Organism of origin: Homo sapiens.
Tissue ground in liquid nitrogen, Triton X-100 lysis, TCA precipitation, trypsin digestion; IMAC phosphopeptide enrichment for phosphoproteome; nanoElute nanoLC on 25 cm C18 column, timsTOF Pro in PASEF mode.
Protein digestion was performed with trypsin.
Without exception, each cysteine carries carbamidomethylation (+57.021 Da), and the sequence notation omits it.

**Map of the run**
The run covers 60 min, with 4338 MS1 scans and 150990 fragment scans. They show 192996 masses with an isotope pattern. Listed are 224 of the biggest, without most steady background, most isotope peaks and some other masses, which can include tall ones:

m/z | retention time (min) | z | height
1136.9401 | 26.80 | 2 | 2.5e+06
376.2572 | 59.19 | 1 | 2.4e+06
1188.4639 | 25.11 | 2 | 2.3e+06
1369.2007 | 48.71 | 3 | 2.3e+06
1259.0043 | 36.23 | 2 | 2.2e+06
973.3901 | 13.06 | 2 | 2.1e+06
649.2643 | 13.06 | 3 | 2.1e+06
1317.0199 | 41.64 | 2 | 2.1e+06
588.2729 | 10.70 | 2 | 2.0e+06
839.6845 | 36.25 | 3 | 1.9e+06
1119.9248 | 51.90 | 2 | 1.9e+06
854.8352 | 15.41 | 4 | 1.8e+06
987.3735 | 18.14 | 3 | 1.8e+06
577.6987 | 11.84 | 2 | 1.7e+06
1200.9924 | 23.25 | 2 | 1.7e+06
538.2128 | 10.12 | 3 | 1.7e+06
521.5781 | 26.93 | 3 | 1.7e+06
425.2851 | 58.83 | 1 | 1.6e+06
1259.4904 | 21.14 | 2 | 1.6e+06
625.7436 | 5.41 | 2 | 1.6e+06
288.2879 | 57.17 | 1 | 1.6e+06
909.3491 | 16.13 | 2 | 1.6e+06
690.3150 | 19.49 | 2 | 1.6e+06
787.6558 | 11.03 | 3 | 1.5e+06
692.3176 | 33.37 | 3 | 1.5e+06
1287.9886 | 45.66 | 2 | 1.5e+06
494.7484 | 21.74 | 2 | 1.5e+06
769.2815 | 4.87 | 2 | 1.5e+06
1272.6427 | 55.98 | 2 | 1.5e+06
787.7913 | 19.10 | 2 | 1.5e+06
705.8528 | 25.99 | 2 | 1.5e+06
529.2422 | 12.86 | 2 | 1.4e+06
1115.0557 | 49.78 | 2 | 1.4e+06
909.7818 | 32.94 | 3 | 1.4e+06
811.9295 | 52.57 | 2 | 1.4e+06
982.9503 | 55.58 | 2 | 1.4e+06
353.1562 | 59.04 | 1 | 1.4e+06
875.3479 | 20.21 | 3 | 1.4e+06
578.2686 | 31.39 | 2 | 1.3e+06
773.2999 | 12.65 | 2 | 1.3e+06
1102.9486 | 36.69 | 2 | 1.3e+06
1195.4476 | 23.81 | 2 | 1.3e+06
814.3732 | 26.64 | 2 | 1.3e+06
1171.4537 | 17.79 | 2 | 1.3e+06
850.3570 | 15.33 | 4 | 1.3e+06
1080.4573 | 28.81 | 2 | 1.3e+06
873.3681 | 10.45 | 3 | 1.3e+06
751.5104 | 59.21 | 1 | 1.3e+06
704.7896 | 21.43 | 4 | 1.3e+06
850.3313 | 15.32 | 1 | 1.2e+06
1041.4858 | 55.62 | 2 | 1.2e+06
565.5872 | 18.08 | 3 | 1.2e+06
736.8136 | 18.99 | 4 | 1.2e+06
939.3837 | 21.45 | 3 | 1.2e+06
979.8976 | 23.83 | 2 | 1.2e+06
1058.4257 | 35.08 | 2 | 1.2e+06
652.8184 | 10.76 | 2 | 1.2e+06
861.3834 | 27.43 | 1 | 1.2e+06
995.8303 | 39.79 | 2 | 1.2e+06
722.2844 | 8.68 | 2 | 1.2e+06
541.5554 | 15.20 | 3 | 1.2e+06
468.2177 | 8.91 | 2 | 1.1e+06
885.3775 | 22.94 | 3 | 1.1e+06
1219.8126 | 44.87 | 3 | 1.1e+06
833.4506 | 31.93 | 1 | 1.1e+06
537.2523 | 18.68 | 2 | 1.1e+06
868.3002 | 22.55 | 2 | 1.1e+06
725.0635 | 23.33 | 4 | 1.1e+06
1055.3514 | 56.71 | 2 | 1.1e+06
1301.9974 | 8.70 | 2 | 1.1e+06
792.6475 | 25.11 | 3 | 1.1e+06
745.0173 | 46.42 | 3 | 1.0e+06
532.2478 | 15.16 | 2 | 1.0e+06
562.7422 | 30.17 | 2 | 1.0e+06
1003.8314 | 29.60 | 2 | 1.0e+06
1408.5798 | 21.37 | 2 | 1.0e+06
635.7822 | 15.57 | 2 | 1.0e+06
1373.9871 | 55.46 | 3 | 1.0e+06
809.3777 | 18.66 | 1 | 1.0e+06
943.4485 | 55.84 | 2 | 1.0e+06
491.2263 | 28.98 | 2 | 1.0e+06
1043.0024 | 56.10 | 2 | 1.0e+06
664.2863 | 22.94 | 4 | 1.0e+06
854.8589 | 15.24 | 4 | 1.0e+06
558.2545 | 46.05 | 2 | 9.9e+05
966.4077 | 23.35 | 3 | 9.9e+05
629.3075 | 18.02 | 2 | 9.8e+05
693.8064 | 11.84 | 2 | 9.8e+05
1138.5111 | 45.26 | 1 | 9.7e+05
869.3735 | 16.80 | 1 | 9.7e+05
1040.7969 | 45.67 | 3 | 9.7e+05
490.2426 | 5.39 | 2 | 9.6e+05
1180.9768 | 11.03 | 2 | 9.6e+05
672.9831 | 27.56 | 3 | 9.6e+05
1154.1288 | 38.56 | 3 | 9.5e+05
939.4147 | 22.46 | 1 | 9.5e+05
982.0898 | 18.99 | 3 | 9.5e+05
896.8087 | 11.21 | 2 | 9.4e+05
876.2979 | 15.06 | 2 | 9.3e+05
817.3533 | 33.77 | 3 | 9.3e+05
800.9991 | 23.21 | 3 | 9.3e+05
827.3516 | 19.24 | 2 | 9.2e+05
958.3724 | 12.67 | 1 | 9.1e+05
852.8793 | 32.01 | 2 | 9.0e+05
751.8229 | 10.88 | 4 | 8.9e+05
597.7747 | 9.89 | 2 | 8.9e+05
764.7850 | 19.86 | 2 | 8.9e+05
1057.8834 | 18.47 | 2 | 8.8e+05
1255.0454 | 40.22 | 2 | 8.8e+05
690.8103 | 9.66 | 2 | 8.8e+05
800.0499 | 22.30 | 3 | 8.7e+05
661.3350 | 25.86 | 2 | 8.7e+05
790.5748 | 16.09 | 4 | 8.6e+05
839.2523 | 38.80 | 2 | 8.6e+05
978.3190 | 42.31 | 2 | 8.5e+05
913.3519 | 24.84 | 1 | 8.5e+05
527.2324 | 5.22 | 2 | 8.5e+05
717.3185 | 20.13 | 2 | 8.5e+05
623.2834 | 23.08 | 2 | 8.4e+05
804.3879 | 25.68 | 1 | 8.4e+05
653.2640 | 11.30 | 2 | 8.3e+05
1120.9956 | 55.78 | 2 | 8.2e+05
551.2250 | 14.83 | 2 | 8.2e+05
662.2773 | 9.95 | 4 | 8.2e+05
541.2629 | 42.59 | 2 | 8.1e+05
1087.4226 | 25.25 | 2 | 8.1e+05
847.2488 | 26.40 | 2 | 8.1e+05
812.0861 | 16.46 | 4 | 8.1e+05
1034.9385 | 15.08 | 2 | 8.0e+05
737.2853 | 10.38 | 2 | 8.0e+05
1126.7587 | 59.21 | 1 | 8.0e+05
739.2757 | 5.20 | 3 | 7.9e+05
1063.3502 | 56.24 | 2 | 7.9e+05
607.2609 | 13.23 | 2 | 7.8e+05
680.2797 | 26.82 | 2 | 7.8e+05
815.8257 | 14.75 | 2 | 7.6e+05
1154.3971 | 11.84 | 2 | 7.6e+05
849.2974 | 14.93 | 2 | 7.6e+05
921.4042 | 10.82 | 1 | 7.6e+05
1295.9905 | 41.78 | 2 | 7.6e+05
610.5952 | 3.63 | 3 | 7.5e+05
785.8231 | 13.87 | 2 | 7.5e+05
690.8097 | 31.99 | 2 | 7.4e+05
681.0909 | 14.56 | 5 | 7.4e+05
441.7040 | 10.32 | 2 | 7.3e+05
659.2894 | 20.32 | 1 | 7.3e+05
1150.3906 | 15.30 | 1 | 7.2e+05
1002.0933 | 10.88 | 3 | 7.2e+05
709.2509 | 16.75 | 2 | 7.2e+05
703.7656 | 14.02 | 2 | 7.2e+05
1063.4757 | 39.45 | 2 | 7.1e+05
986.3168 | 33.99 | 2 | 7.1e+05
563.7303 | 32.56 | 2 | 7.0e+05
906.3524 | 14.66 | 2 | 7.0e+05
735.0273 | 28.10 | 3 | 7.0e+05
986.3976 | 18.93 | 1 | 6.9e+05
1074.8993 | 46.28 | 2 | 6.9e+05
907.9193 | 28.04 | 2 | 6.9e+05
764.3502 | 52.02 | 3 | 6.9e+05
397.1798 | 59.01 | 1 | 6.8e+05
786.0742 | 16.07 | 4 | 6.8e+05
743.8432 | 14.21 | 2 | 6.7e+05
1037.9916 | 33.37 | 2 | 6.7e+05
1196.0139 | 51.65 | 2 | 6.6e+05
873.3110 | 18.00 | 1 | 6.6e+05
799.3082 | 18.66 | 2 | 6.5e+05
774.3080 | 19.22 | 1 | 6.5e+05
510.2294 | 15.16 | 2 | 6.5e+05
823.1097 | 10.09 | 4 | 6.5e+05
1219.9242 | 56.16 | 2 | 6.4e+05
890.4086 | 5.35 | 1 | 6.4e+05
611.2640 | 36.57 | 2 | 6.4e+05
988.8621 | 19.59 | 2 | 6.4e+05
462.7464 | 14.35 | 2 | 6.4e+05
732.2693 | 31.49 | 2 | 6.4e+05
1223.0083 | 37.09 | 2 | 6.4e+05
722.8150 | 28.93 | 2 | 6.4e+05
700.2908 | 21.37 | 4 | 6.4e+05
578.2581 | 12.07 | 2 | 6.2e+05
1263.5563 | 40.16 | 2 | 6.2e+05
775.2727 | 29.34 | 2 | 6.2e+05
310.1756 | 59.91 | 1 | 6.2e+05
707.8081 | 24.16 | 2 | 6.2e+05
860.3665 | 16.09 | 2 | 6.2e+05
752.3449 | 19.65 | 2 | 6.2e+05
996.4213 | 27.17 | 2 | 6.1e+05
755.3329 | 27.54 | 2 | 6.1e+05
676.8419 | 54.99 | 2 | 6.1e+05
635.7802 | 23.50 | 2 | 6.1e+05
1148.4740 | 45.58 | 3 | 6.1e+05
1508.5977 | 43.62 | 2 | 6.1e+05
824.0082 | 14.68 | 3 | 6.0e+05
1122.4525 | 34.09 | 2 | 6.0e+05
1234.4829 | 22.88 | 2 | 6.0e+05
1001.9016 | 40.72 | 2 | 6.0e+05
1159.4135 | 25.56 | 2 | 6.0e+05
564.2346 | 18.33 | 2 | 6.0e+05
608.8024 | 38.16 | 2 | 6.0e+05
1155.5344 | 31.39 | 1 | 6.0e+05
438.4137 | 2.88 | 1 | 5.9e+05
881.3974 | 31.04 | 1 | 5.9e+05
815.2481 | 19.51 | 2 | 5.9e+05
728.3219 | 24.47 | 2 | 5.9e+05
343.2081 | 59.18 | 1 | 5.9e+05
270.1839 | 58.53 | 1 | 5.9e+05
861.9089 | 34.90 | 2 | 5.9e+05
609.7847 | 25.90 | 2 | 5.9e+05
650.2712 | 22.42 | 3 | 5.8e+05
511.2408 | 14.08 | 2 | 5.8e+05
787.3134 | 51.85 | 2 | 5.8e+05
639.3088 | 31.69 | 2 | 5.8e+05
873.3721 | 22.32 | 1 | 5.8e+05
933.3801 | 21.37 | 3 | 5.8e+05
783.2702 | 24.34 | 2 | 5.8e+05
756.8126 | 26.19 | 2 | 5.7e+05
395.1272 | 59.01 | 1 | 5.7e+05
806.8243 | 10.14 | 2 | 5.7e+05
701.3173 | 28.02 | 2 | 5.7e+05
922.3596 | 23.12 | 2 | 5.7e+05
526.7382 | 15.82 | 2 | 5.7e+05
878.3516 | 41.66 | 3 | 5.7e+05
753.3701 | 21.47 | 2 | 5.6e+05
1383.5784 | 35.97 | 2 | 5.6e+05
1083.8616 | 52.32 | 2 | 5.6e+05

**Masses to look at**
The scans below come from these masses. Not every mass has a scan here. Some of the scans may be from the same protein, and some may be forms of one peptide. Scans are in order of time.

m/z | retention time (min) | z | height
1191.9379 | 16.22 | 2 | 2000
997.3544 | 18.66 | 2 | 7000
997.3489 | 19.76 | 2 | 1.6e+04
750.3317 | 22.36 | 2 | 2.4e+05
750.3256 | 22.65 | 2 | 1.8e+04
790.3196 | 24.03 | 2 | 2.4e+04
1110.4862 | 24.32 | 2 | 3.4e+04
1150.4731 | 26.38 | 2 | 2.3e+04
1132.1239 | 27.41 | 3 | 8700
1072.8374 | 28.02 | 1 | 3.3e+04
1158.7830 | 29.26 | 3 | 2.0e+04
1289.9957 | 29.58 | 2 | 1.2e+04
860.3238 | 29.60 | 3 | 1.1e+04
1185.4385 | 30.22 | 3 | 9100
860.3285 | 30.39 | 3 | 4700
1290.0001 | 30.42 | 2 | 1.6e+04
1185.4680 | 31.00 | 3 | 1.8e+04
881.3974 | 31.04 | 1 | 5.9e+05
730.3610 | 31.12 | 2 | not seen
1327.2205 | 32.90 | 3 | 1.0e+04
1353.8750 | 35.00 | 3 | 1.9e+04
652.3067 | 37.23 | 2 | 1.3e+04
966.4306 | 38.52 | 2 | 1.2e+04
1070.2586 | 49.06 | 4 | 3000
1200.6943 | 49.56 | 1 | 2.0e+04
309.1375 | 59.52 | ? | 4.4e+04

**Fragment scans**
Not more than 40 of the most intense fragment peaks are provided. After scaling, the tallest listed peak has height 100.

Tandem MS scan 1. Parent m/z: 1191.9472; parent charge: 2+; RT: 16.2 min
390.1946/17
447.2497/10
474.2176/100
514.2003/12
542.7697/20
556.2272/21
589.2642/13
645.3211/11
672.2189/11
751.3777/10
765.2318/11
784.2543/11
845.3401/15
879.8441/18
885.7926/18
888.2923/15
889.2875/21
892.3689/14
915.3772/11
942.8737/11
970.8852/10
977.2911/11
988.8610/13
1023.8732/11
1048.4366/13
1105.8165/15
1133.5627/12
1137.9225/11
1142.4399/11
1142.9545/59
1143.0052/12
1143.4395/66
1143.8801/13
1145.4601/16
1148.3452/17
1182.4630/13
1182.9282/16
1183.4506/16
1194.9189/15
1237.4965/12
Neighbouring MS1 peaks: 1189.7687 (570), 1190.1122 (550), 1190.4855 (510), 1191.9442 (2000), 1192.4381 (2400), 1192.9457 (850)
Assignment: SSSKS[Phospho]DTDTGVCSGTDEDPDDK (0.15) or S[Phospho]SSKSDTDTGVCSGTDEDPDDK (0.15) or SSS[Phospho]KSDTDTGVCSGTDEDPDDK (0.05) or SS[Phospho]SKSDTDTGVCSGTDEDPDDK (0.05)
Protein: WD repeat-containing protein 44 (WDR44, Q5JSH3), if the peptide is right
Peak labels, taking the likeliest candidate:
390.1946: b4
474.2176: y4
672.2189: b6
888.2923: b8
1142.9545: p-H3PO4²⁺
1182.9282: p-H2O²⁺
1183.4506: p-NH3²⁺

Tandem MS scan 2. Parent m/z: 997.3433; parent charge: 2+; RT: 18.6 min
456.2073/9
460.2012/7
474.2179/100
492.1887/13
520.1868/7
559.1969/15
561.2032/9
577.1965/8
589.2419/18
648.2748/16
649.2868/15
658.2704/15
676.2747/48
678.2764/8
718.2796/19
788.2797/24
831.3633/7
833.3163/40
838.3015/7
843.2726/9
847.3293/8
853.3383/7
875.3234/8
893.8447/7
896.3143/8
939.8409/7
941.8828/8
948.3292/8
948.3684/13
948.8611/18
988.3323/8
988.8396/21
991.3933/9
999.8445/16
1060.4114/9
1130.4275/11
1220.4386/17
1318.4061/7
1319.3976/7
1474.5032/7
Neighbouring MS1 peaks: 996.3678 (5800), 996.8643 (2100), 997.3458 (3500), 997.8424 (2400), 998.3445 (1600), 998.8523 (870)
Assignment: SDTDTGVCS[Phospho]GTDEDPDDK (0.98)
Protein: WD repeat-containing protein 44 (WDR44, Q5JSH3)
Peak labels:
456.2073: y4-H2O
474.2179: y4
492.1887: a5
520.1868: b5
559.1969: b6-H2O
589.2419: y5
658.2704: b7-H2O
676.2747: b7
718.2796: y6
788.2797: y14²⁺
833.3163: y7
847.3293: y16-H3PO4²⁺
896.3143: y16²⁺
948.3684: p-H3PO4²⁺
988.3323: p-H2O²⁺
988.8396: p-NH3²⁺
991.3933: y9
1060.4114: y10-H3PO4
1220.4386: y11-H3PO4
1318.4061: y11
1474.5032: y13

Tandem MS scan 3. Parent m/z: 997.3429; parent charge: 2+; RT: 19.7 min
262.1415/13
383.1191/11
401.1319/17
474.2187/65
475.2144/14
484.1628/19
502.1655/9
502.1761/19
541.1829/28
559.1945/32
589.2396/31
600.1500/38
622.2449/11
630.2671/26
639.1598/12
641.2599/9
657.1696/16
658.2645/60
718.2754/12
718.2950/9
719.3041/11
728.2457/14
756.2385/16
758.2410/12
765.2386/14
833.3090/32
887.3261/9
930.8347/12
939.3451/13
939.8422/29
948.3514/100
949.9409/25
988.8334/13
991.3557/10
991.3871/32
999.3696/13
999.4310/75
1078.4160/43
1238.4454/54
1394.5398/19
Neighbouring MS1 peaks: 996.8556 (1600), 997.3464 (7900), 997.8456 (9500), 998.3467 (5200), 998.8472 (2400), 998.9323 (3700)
Same precursor as scan 2. A modification may sit on another residue here, which would move the fragments between the two sites. Recurring here: scan 2's y4, y5, y6, y7 and y9.
Assignment: S[Phospho]DTDTGVCSGTDEDPDDK (0.75) or SDT[Phospho]DTGVCSGTDEDPDDK (0.20)
Protein: WD repeat-containing protein 44 (WDR44, Q5JSH3)
Peak labels, taking the likeliest candidate:
262.1415: y2
401.1319: b4-H3PO4
474.2187: y4
502.1761: b5-H3PO4
559.1945: b6-H3PO4
589.2396: y5
600.1500: b5
639.1598: b6-H2O
657.1696: b6
658.2645: b7-H3PO4
718.2950: y6
728.2457: a7
756.2385: b7
833.3090: y7
948.3514: p-H3PO4²⁺
988.8334: p-NH3²⁺
991.3871: y9
1078.4160: y10
1238.4454: y11
1394.5398: y13

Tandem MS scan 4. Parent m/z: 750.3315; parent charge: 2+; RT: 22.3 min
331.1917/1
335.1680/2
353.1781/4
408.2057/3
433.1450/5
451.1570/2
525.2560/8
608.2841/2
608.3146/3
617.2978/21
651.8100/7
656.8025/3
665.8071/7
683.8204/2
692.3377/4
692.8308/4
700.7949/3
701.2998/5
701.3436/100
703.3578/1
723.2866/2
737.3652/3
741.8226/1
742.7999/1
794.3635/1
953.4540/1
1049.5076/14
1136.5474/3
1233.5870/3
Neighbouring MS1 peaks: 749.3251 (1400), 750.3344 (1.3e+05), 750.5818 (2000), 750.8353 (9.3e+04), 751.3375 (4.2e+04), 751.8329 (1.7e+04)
Assignment: VS[Phospho]PSPSQESLSSSK (0.99)
Protein: WD repeat-containing protein 44 (WDR44, Q5JSH3)
Peak labels:
353.1781: b4-H3PO4
408.2057: y4
433.1450: b4-H2O
451.1570: b4
525.2560: y10²⁺
608.2841: y12-H2O²⁺
608.3146: y6
617.2978: y12²⁺
651.8100: y13-H3PO4²⁺
700.7949: y13²⁺
701.2998: y13²⁺ iso1
701.3436: p-H3PO4²⁺
737.3652: y7
741.8226: p-NH3²⁺
794.3635: b8-H3PO4
1049.5076: y10
1136.5474: y11
1233.5870: y12

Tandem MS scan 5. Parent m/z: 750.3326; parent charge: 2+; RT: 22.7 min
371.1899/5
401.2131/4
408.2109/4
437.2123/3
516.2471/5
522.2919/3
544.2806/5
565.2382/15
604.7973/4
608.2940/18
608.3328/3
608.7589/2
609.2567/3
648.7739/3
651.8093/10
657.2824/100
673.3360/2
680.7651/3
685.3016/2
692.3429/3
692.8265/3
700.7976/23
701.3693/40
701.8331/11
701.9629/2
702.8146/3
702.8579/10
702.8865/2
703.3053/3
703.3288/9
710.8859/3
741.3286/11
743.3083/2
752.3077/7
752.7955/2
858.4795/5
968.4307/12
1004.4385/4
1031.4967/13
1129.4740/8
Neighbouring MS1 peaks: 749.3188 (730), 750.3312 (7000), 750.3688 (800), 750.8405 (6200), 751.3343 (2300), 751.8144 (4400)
Assignment: VSPSPS[Phospho]QESLSSSK (0.70) or VSPSPSQES[Phospho]LSSSK (0.15)
Protein: WD repeat-containing protein 44 (WDR44, Q5JSH3)
Peak labels, taking the likeliest candidate:
371.1899: b4
408.2109: y4
516.2471: y10-H3PO4²⁺
565.2382: y10²⁺
608.2940: y12-H3PO4²⁺
608.3328: y6
608.7589: y11²⁺
609.2567: y11²⁺ iso1
648.7739: y12-NH3²⁺
651.8093: y13-H3PO4²⁺
657.2824: y12²⁺
700.7976: y13²⁺
741.3286: p-H2O²⁺
1031.4967: y10-H3PO4
1129.4740: y10

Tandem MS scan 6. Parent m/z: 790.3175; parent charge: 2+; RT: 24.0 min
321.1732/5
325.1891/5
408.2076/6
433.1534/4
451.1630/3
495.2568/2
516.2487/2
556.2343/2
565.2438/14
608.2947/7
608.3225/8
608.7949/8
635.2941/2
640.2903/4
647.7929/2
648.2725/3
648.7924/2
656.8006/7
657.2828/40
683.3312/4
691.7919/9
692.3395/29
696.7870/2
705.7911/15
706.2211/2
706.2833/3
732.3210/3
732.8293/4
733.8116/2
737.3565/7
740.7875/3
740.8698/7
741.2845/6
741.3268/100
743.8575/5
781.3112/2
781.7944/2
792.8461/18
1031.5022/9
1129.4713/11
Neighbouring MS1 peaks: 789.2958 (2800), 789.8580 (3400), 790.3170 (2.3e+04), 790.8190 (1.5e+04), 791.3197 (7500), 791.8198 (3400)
Against scan 4, this peptide measures about 79.97 Da heavier. Shared peaks include that scan's b4, y4, y6 and y7. Moved by the same mass, divided by the ion's charge: scan 4's y10 to 1129.4713, y10²⁺ to 565.2438, y12²⁺ to 657.2828, y13²⁺ to 740.7875.
Assignment: VS[Phospho]PSPS[Phospho]QESLSSSK (0.98)
Protein: WD repeat-containing protein 44 (WDR44, Q5JSH3)
Peak labels:
321.1732: y3
408.2076: y4
433.1534: b4-H2O
451.1630: b4
516.2487: y10-H3PO4²⁺
556.2343: y10-H2O²⁺
565.2438: y10²⁺
608.2947: y12-H3PO4²⁺
608.3225: y6
608.7949: y12-H3PO4²⁺ iso1
648.2725: y12-H2O²⁺
657.2828: y12²⁺
691.7919: y13-H3PO4²⁺
737.3565: y7
740.7875: y13²⁺
741.2845: y13²⁺ iso1
741.3268: p-H3PO4²⁺
781.3112: p-H2O²⁺
781.7944: p-NH3²⁺
1031.5022: y10-H3PO4
1129.4713: y10

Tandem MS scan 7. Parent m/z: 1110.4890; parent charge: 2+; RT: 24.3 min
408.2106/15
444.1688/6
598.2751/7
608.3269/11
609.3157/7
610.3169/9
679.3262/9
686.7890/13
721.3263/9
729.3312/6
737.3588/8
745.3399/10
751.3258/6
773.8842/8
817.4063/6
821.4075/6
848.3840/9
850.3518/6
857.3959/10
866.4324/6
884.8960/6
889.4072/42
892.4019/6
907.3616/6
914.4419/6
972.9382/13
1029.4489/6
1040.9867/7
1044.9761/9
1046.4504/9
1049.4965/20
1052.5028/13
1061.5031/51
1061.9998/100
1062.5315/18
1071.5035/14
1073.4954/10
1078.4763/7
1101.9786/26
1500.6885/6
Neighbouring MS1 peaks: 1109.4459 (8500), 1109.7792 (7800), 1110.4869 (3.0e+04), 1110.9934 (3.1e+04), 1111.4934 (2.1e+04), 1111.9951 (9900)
Against scan 6, the neutral mass is about 640.34 Da heavier. The peaks in common include that scan's y4, y6 and y7.
Assignment: YNTEGRVS[Phospho]PSPSQESLSSSK (0.60) or YNTEGRVSPS[Phospho]PSQESLSSSK (0.25)
Protein: WD repeat-containing protein 44 (WDR44, Q5JSH3)
Peak labels, taking the likeliest candidate:
408.2106: y4
608.3269: y6
721.3263: b6
737.3588: y7
848.3840: y8-NH3
850.3518: b15²⁺
889.4072: b8-H3PO4
1049.4965: y10
1061.5031: p-H3PO4²⁺
1061.9998: p-H3PO4²⁺ iso1
1073.4954: b10-H3PO4
1101.9786: p-NH3²⁺

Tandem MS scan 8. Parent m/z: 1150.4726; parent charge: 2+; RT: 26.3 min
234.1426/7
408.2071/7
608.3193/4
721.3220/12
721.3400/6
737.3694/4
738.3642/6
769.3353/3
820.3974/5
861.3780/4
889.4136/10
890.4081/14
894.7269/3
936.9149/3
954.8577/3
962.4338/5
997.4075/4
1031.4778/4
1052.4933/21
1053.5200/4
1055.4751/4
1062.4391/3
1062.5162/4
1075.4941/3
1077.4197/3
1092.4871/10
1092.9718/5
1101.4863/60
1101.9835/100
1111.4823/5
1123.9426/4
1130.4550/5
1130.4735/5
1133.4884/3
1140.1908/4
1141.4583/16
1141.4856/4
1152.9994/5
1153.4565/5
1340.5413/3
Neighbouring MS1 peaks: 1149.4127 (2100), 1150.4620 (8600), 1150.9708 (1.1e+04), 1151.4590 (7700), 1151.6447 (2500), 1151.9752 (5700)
Relative to scan 6, the neutral mass is about 720.31 Da heavier. The peaks in common include scan 6's y4, y6 and y7.
Assignment: YNTEGRVS[Phospho]PS[Phospho]PSQESLSSSK (0.75) or YNTEGRVS[Phospho]PSPS[Phospho]QESLSSSK (0.10)
Protein: WD repeat-containing protein 44 (WDR44, Q5JSH3)
Peak labels, taking the likeliest candidate:
234.1426: y2
408.2071: y4
608.3193: y6
721.3220: b6
737.3694: y7
820.3974: b7
889.4136: b8-H3PO4
1077.4197: b19²⁺
1101.4863: p-H3PO4²⁺
1101.9835: p-H3PO4²⁺ iso1
1141.4856: p-H2O²⁺
1153.4565: b10-H3PO4

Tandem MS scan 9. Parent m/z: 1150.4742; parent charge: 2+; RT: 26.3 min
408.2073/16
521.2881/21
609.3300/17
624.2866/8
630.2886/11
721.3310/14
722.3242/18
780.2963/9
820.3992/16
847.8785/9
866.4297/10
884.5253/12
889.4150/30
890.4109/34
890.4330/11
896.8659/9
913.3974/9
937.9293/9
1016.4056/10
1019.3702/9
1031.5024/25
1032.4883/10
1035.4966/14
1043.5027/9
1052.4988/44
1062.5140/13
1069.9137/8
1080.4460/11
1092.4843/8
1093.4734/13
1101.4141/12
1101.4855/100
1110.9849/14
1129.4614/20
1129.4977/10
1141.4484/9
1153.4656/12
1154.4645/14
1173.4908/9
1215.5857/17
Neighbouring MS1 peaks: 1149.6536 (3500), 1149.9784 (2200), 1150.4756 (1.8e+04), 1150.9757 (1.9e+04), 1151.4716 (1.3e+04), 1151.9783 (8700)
Assignment: YNTEGRVS[Phospho]PS[Phospho]PSQESLSSSK (0.40) or YNTEGRVS[Phospho]PSPSQES[Phospho]LSSSK (0.25) or YNTEGRVS[Phospho]PSPS[Phospho]QESLSSSK (0.15)
Protein: WD repeat-containing protein 44 (WDR44, Q5JSH3), if the peptide is right
Peak labels, taking the likeliest candidate:
408.2073: y4
521.2881: y5
721.3310: b6
820.3992: b7
847.8785: y16-H3PO4²⁺
889.4150: b8-H3PO4
890.4109: b8-H3PO4 iso1
896.8659: y16²⁺
1031.5024: y10-H2O
1032.4883: y10-NH3
1101.4855: p-H3PO4²⁺
1153.4656: b10-H3PO4
1154.4645: b10-H3PO4 iso1
1215.5857: y12-H3PO4

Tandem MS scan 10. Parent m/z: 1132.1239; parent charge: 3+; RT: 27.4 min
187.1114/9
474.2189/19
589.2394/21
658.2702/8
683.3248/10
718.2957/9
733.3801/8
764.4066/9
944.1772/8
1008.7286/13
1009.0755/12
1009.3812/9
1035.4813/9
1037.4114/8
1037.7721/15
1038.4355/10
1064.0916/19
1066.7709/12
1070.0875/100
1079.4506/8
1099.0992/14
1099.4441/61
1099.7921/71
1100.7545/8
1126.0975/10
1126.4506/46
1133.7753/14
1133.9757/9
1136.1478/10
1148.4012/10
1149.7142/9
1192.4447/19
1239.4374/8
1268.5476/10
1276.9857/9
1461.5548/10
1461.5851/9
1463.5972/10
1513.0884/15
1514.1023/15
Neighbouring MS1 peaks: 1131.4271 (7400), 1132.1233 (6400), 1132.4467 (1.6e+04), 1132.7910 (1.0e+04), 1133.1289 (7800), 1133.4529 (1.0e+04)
Assignment: VSPSPSQESLSSSKSDTDTGVCS[Phospho]GTDEDPDDK (0.30) or VSPSPSQESLSSSKSDTDTGVCSGT[Phospho]DEDPDDK (0.10)
Protein: WD repeat-containing protein 44 (WDR44, Q5JSH3), if the peptide is right
Peak labels, taking the likeliest candidate:
187.1114: b2
474.2189: y4
589.2394: y5
683.3248: b7
718.2957: y6
1070.0875: y30³⁺
1099.0992: y31³⁺
1099.4441: y21-H3PO4²⁺
1126.4506: p-NH3³⁺
1463.5972: y28-H3PO4²⁺

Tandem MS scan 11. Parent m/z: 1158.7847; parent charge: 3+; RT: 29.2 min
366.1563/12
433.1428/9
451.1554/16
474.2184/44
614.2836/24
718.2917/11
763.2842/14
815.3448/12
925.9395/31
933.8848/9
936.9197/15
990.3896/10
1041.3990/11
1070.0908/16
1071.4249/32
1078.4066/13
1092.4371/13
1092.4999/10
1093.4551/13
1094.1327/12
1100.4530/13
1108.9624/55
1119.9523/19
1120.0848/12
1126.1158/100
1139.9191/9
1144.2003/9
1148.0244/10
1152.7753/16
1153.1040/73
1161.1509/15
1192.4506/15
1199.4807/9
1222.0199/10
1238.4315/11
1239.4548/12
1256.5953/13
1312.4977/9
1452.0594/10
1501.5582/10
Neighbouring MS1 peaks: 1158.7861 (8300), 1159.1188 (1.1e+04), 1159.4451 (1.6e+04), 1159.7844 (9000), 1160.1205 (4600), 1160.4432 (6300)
Assignment: VS[Phospho]PSPSQESLSSSKS[Phospho]DTDTGVCSGTDEDPDDK (0.10) or VS[Phospho]PSPSQESLS[Phospho]SSKSDTDTGVCSGTDEDPDDK (0.05) or VS[Phospho]PSPSQESLSSS[Phospho]KSDTDTGVCSGTDEDPDDK (0.05) or VS[Phospho]PSPSQESLSSSKSDTDT[Phospho]GVCSGTDEDPDDK (0.05)
Protein: WD repeat-containing protein 44 (WDR44, Q5JSH3), if the peptide is right
Peak labels, taking the likeliest candidate:
433.1428: b4-H2O
451.1554: b4
474.2184: y4
718.2917: y6
990.3896: b18²⁺
1070.0908: y30³⁺
1078.4066: y10
1126.1158: p-H3PO4³⁺
1139.9191: y21-NH3²⁺
1152.7753: p-H2O³⁺
1153.1040: p-NH3³⁺
1199.4807: y23-H3PO4²⁺
1222.0199: b24-H3PO4²⁺
1238.4315: y11
1239.4548: y23-H2O²⁺
1312.4977: b25-H2O²⁺
1452.0594: b28-H3PO4²⁺

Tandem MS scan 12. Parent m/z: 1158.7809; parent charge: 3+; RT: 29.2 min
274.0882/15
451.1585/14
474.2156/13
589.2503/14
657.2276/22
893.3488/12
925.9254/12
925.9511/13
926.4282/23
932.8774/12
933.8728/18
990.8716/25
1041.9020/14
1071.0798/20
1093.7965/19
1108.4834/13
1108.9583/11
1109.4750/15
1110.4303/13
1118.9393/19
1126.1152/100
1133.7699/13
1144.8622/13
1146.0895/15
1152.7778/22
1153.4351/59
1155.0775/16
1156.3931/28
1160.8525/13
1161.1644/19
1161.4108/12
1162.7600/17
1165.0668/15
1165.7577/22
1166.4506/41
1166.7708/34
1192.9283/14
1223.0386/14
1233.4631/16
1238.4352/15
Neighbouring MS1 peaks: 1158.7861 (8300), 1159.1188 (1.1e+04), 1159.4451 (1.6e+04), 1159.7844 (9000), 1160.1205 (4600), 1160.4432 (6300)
Assignment: no reliable match

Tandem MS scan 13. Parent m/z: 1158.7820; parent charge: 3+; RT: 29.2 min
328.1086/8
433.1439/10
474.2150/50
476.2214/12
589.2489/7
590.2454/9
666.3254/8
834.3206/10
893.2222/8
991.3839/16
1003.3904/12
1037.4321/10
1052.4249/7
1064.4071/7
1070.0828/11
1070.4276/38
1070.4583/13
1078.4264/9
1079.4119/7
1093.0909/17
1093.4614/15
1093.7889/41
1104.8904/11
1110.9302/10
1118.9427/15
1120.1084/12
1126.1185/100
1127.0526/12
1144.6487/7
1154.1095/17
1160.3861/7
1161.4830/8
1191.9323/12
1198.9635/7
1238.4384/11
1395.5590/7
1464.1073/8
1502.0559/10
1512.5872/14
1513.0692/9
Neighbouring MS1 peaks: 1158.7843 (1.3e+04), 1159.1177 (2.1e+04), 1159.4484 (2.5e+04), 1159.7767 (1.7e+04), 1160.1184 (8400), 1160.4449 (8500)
Assignment: VS[Phospho]PSPSQESLSSSKS[Phospho]DTDTGVCSGTDEDPDDK (0.10) or VS[Phospho]PSPSQESLSSSKSDTDT[Phospho]GVCSGTDEDPDDK (0.10) or VS[Phospho]PSPSQESLS[Phospho]SSKSDTDTGVCSGTDEDPDDK (0.10) or VS[Phospho]PSPSQESLSSS[Phospho]KSDTDTGVCSGTDEDPDDK (0.10)
Protein: WD repeat-containing protein 44 (WDR44, Q5JSH3), if the peptide is right
Peak labels, taking the likeliest candidate:
433.1439: b4-H2O
474.2150: y4
589.2489: y5
991.3839: y9
1070.0828: y30³⁺
1078.4264: y10
1104.8904: y20²⁺
1118.9427: b21²⁺
1126.1185: p-H3PO4³⁺
1161.4830: b11-H2O
1191.9323: y22²⁺
1198.9635: b22²⁺
1238.4384: y11
1512.5872: y28²⁺

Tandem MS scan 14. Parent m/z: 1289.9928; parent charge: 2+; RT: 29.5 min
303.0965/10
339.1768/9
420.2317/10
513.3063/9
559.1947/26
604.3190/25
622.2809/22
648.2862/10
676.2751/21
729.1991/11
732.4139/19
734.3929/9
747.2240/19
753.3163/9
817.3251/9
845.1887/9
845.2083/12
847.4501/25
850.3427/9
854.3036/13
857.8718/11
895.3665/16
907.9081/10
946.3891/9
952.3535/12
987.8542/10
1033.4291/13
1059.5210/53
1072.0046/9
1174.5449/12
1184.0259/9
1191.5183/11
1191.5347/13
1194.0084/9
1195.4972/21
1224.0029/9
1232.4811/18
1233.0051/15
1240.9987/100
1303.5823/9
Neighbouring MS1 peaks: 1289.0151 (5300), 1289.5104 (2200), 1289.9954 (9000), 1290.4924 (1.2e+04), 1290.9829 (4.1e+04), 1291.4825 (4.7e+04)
Against scan 2, this peptide measures about 585.30 Da heavier. Recurring here: scan 2's b7. Shifted by that mass: scan 2's y4 to 1059.5210 (y9 here), y5 to 1174.5449 (y10 here), y6 to 1303.5823 (y11 here).
Assignment: SDTDTGVCS[Phospho]GTDEDPDDKNAPFR (0.55) or SDTDTGVCSGT[Phospho]DEDPDDKNAPFR (0.30)
Protein: WD repeat-containing protein 44 (WDR44, Q5JSH3)
Peak labels, taking the likeliest candidate:
559.1947: b6-H2O
604.3190: y5
648.2862: a7
676.2751: b7
732.4139: y6
847.4501: y7
952.3535: y16²⁺
1059.5210: y9
1174.5449: y10
1240.9987: p-H3PO4²⁺
1303.5823: y11

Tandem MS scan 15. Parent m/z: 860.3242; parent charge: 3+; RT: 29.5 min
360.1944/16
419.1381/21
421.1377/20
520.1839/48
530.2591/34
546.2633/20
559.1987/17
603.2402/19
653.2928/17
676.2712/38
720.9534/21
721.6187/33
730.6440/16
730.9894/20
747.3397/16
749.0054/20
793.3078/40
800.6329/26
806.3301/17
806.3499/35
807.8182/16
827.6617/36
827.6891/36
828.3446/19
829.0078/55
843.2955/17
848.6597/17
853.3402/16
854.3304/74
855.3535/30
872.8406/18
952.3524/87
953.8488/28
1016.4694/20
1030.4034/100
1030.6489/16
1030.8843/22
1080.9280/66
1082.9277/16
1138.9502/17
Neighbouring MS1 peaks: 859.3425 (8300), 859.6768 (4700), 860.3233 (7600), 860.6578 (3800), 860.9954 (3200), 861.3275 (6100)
Assignment: SDTDTGVCS[Phospho]GTDEDPDDKNAPFR (0.30) or SDTDTGVCSGT[Phospho]DEDPDDKNAPFR (0.25)
Protein: WD repeat-containing protein 44 (WDR44, Q5JSH3), if the peptide is right
Peak labels, taking the likeliest candidate:
419.1381: b4
520.1839: b5
530.2591: y9²⁺
559.1987: b6-H2O
676.2712: b7
827.6617: p-H3PO4³⁺
854.3304: p-H2O³⁺
952.3524: y16²⁺
1030.4034: y18²⁺
1080.9280: y19²⁺

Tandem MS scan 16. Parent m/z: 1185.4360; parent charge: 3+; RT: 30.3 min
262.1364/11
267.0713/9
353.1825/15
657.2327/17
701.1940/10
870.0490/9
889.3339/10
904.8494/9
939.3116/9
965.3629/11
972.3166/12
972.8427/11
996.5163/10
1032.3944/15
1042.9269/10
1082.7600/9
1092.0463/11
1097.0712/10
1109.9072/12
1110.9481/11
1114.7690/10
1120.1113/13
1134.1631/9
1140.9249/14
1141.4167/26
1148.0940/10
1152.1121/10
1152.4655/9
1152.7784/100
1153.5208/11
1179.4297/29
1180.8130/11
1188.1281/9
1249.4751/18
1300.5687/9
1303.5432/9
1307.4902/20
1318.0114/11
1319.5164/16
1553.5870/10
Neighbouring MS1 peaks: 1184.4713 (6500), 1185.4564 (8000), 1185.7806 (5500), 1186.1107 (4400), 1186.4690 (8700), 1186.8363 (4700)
Assignment: not identified

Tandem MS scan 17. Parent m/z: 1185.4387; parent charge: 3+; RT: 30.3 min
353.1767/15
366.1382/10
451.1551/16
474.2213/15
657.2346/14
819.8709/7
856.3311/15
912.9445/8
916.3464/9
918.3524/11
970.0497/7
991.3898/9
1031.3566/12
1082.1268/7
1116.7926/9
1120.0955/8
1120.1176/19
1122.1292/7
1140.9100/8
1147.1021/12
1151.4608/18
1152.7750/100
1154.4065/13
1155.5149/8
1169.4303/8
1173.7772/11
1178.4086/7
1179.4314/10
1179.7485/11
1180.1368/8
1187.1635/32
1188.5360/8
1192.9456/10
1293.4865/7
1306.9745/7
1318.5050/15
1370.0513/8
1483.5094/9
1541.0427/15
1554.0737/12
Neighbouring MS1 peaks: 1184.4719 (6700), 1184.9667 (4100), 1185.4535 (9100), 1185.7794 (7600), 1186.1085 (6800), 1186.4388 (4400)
Assignment: unknown

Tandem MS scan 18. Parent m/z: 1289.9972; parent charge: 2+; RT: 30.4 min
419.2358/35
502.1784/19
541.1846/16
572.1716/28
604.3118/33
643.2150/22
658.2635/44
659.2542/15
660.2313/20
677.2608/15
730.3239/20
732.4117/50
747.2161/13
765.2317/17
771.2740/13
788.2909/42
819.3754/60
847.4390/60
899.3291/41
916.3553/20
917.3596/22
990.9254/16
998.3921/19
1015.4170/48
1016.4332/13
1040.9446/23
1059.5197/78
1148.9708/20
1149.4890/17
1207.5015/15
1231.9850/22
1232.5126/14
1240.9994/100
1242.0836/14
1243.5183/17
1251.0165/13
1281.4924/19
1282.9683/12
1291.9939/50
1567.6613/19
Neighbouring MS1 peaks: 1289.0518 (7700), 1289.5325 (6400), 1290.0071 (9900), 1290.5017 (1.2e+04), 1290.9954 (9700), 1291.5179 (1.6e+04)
Assignment: S[Phospho]DTDTGVCSGTDEDPDDKNAPFR (0.70) or SDT[Phospho]DTGVCSGTDEDPDDKNAPFR (0.10) or SDTDTGVCSGT[Phospho]DEDPDDKNAPFR (0.05) or SDTDTGVCS[Phospho]GTDEDPDDKNAPFR (0.05)
Protein: WD repeat-containing protein 44 (WDR44, Q5JSH3)
Peak labels, taking the likeliest candidate:
419.2358: y3
502.1784: b5-H3PO4
604.3118: y5
658.2635: b7-H3PO4
732.4117: y6
847.4390: y7
1040.9446: y19²⁺
1059.5197: y9
1148.9708: y21²⁺
1240.9994: p-H3PO4²⁺
1281.4924: p-NH3²⁺

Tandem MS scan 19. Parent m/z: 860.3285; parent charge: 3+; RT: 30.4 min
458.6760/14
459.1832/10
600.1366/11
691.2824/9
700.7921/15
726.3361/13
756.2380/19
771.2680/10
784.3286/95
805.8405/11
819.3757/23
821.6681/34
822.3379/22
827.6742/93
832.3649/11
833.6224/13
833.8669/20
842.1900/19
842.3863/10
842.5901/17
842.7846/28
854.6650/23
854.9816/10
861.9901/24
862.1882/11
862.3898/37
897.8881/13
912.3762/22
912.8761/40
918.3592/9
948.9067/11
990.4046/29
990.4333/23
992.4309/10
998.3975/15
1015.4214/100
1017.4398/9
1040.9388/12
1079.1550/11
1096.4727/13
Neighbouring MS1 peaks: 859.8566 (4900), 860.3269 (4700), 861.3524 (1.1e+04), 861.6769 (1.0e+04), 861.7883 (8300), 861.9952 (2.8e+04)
Assignment: S[Phospho]DTDTGVCSGTDEDPDDKNAPFR (0.50) or SDT[Phospho]DTGVCSGTDEDPDDKNAPFR (0.05)
Protein: WD repeat-containing protein 44 (WDR44, Q5JSH3), if the peptide is right
Peak labels, taking the likeliest candidate:
756.2380: b7
827.6742: p-H3PO4³⁺
832.3649: y15²⁺
854.6650: p-NH3³⁺
912.3762: y16²⁺
912.8761: y16²⁺ iso1
990.4333: y18²⁺
1040.9388: y19²⁺

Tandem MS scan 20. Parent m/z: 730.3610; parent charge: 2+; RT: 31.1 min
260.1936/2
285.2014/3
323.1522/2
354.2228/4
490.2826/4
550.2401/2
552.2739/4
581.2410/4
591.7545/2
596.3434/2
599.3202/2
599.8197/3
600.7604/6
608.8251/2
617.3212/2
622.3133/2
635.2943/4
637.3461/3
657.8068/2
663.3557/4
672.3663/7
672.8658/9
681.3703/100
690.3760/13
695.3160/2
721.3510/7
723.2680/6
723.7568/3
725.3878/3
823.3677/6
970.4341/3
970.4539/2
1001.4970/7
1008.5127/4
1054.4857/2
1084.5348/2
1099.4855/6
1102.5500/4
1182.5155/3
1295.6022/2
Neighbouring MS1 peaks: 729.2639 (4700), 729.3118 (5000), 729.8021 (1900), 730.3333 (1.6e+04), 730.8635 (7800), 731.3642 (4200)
Assignment: RKS[Phospho]ELEFETLK (0.99)
Protein: WD repeat-containing protein 44 (WDR44, Q5JSH3)
Peak labels:
260.1936: y2
285.2014: b2
354.2228: b3-H3PO4
490.2826: y4
550.2401: b8²⁺
581.2410: b4
591.7545: b9-H2O²⁺
596.3434: b5-H3PO4
600.7604: b9²⁺
637.3461: y5
681.3703: p-H3PO4²⁺
721.3510: p-H2O²⁺
725.3878: b6-H3PO4
823.3677: b6
970.4341: b7
1001.4970: b8-H3PO4
1008.5127: y8
1099.4855: b8
1102.5500: b9-H3PO4
1182.5155: b9-H2O
1295.6022: b10-H2O

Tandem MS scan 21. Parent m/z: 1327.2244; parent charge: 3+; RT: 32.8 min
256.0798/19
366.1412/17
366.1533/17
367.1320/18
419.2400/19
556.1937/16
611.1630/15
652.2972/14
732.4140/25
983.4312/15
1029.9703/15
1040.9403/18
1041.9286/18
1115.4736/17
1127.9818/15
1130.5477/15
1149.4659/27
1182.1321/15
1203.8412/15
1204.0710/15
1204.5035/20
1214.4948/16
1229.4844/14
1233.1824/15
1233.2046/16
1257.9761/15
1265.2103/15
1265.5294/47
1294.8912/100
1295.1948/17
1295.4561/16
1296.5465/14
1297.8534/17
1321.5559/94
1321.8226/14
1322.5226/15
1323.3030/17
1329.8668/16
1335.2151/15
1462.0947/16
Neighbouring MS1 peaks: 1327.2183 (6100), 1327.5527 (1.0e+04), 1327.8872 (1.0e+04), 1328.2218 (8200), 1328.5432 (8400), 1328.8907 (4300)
Assignment: VSPS[Phospho]PSQESLSSSKSDTDTGVCSGTDEDPDDKNAPFR (0.15) or VS[Phospho]PSPSQESLSSSKSDTDTGVCSGTDEDPDDKNAPFR (0.15)
Protein: WD repeat-containing protein 44 (WDR44, Q5JSH3), if the peptide is right
Peak labels, taking the likeliest candidate:
419.2400: y3
652.2972: y11²⁺
732.4140: y6
1029.9703: b21-H3PO4²⁺
1040.9403: y19²⁺
1321.5559: p-NH3³⁺

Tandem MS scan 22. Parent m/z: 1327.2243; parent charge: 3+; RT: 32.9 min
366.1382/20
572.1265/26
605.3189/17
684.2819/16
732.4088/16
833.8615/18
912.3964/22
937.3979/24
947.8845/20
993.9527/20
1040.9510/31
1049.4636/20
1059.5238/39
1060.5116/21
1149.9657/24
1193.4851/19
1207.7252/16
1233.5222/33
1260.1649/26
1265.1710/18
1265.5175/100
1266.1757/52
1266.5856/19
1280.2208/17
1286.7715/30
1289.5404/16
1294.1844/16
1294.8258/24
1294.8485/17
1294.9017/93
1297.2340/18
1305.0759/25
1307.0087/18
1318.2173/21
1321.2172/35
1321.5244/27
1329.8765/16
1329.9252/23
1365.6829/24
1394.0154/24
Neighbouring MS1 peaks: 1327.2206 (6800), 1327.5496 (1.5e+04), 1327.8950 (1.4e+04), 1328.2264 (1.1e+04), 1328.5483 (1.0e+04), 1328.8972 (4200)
Assignment: VSPS[Phospho]PSQESLSSSKSDTDTGVCSGTDEDPDDKNAPFR (0.15) or VS[Phospho]PSPSQESLSSSKSDTDTGVCSGTDEDPDDKNAPFR (0.15) or VSPSPSQES[Phospho]LSSSKSDTDTGVCSGTDEDPDDKNAPFR (0.05) or VSPSPSQESLSSSKS[Phospho]DTDTGVCSGTDEDPDDKNAPFR (0.05)
Protein: WD repeat-containing protein 44 (WDR44, Q5JSH3), if the peptide is right
Peak labels, taking the likeliest candidate:
732.4088: y6
833.8615: b16-NH3²⁺
912.3964: y16²⁺
1040.9510: y19²⁺
1059.5238: y9
1149.9657: b22-H2O²⁺
1193.4851: b23-H2O²⁺
1305.0759: y24-H2O²⁺
1321.2172: p-H2O³⁺

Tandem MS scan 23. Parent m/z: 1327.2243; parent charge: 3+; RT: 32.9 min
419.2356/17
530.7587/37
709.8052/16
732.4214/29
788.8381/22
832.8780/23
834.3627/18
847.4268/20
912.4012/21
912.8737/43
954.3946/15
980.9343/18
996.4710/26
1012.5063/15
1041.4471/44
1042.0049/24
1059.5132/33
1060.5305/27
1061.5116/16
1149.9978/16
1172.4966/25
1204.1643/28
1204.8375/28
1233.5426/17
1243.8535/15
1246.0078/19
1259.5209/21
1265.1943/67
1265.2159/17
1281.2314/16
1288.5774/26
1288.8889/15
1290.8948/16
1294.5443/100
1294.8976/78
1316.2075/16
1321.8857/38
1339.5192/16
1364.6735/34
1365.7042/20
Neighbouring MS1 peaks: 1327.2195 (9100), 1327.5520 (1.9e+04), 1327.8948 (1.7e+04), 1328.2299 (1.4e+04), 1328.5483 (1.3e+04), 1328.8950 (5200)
Assignment: VSPS[Phospho]PSQESLSSSKSDTDTGVCSGTDEDPDDKNAPFR (0.15) or VS[Phospho]PSPSQESLSSSKSDTDTGVCSGTDEDPDDKNAPFR (0.10) or VSPSPSQES[Phospho]LSSSKSDTDTGVCSGTDEDPDDKNAPFR (0.05)
Protein: WD repeat-containing protein 44 (WDR44, Q5JSH3), if the peptide is right
Peak labels, taking the likeliest candidate:
419.2356: y3
709.8052: y12²⁺
788.8381: y14²⁺
847.4268: y7
1059.5132: y9
1294.5443: p-H3PO4³⁺

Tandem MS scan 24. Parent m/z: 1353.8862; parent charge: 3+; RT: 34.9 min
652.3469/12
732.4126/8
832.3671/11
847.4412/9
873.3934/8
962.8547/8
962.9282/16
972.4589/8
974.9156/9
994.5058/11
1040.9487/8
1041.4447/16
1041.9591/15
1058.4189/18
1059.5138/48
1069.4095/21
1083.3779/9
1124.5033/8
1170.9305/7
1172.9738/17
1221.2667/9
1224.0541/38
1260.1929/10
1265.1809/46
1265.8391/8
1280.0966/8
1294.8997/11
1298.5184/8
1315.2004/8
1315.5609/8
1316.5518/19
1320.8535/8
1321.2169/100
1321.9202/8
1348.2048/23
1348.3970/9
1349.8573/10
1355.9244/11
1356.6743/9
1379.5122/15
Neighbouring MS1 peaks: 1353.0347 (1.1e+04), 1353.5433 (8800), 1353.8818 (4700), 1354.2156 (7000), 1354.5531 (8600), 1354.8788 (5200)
Assignment: no peptide assigned

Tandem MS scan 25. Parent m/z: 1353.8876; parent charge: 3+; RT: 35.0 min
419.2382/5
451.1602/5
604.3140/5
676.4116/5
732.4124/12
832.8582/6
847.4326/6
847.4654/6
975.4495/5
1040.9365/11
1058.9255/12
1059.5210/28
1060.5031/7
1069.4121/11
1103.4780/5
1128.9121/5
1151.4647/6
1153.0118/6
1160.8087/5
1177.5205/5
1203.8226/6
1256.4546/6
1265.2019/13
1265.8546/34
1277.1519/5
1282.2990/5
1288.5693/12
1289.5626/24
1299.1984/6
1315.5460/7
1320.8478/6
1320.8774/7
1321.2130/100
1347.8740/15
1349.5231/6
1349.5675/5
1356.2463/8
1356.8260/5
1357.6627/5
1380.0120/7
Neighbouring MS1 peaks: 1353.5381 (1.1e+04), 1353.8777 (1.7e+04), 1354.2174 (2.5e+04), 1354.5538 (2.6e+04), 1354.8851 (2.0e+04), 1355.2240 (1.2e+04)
Assignment: no confident match

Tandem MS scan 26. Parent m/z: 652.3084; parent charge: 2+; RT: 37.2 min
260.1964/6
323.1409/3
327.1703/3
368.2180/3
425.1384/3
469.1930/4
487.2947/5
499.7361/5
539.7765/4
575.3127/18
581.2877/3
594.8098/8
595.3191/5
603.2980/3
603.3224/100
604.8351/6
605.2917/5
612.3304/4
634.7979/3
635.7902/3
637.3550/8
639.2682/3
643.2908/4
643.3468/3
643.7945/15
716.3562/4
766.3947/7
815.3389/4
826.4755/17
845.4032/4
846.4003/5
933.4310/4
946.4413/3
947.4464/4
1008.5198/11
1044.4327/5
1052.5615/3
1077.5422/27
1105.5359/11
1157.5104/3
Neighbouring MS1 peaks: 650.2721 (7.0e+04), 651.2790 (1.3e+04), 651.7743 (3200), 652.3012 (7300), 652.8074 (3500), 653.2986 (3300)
Relative to scan 20, the neutral mass is about 156.11 Da lighter. The peaks in common include scan 20's y2, y5 and y8. Moved by the same mass: scan 20's b4 to 425.1384 (b3 here).
Assignment: KS[Phospho]ELEFETLK (0.99)
Protein: WD repeat-containing protein 44 (WDR44, Q5JSH3)
Peak labels:
260.1964: y2
327.1703: b3-H3PO4
425.1384: b3
603.3224: p-H3PO4²⁺
637.3550: y5
643.7945: p-NH3²⁺
716.3562: b6-H3PO4
766.3947: y6
845.4032: b7-H3PO4
946.4413: b8-H3PO4
1008.5198: y8
1044.4327: b8
1077.5422: y9-H3PO4
1157.5104: b9

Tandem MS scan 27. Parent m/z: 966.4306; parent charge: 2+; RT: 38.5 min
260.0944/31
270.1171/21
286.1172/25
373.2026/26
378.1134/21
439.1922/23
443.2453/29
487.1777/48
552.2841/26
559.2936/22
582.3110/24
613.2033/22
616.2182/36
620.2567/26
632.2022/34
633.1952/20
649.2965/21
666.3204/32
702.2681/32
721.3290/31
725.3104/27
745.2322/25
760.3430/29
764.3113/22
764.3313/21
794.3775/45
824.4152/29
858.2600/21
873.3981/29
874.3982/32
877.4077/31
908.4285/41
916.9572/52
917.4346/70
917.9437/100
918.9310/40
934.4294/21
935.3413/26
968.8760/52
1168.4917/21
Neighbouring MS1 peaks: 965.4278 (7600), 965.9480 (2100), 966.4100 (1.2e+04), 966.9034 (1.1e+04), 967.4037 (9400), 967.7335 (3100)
Assignment: DAPEDVHLGGGYPVGS[Phospho]PGK (0.40)
Protein: WD repeat-containing protein 44 (WDR44, Q5JSH3), if the peptide is right
Peak labels:
721.3290: y7
760.3430: y15²⁺
764.3113: b7
824.4152: y17-H3PO4²⁺
873.3981: y17²⁺
877.4077: b8
917.4346: p-H3PO4²⁺
917.9437: p-H3PO4²⁺ iso1
934.4294: b9

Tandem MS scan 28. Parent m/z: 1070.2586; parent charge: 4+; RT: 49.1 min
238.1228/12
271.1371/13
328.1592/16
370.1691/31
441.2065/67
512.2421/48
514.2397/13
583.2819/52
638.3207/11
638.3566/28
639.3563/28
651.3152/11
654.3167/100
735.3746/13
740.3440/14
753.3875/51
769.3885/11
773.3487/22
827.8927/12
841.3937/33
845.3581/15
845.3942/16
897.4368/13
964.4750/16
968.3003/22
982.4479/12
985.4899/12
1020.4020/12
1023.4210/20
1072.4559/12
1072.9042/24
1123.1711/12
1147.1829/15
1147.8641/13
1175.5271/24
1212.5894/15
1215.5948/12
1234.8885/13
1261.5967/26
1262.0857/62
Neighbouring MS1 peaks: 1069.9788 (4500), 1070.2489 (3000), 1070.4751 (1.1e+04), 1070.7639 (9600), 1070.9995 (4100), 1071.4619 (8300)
Assignment: unidentified

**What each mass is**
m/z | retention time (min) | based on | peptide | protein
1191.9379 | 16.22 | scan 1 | SSSKS[Phospho]DTDTGVCSGTDEDPDDK (only a guess) | WDR44, if the peptide is right
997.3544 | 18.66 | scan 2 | SDTDTGVCS[Phospho]GTDEDPDDK | WDR44
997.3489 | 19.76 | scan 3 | S[Phospho]DTDTGVCSGTDEDPDDK (site uncertain) | WDR44
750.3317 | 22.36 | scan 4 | VS[Phospho]PSPSQESLSSSK | WDR44
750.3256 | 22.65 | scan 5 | VSPSPS[Phospho]QESLSSSK (site uncertain) | WDR44
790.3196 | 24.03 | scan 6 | VS[Phospho]PSPS[Phospho]QESLSSSK | WDR44
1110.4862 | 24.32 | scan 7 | YNTEGRVS[Phospho]PSPSQESLSSSK (site uncertain) | WDR44
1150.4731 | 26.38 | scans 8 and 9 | YNTEGRVS[Phospho]PS[Phospho]PSQESLSSSK (site uncertain) | WDR44
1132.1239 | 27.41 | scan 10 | VSPSPSQESLSSSKSDTDTGVCS[Phospho]GTDEDPDDK (only a guess) | WDR44, if the peptide is right
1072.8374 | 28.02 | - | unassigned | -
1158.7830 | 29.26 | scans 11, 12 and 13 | VS[Phospho]PSPSQESLSSSKS[Phospho]DTDTGVCSGTDEDPDDK (only a guess) | WDR44, if the peptide is right
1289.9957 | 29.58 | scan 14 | SDTDTGVCS[Phospho]GTDEDPDDKNAPFR (site uncertain) | WDR44
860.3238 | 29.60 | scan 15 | SDTDTGVCS[Phospho]GTDEDPDDKNAPFR (only a guess) | WDR44, if the peptide is right
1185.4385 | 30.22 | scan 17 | unassigned | -
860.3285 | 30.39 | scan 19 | S[Phospho]DTDTGVCSGTDEDPDDKNAPFR (uncertain) | WDR44, if the peptide is right
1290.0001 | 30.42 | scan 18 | S[Phospho]DTDTGVCSGTDEDPDDKNAPFR (site uncertain) | WDR44
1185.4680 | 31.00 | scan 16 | unassigned | -
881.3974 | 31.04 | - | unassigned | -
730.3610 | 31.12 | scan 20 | RKS[Phospho]ELEFETLK | WDR44
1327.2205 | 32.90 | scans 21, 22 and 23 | VSPS[Phospho]PSQESLSSSKSDTDTGVCSGTDEDPDDKNAPFR (only a guess) | WDR44, if the peptide is right
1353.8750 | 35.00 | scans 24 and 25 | unassigned | -
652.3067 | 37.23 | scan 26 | KS[Phospho]ELEFETLK | WDR44
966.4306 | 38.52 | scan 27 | DAPEDVHLGGGYPVGS[Phospho]PGK (only a guess) | WDR44, if the peptide is right
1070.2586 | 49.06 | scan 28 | unassigned | -
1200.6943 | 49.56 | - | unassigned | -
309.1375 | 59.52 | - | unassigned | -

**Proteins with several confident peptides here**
- Scans 2, 3, 4, 5, 6, 7, 8, 14, 18, 20 and 26: 6 peptides of WD repeat-containing protein 44 (WDR44, Q5JSH3). These scans cover residues 260-270 and 554-596 of its 913 residues. Scans 1, 9, 10, 11, 13, 15, 19, 21, 22, 23 and 27 may belong here too.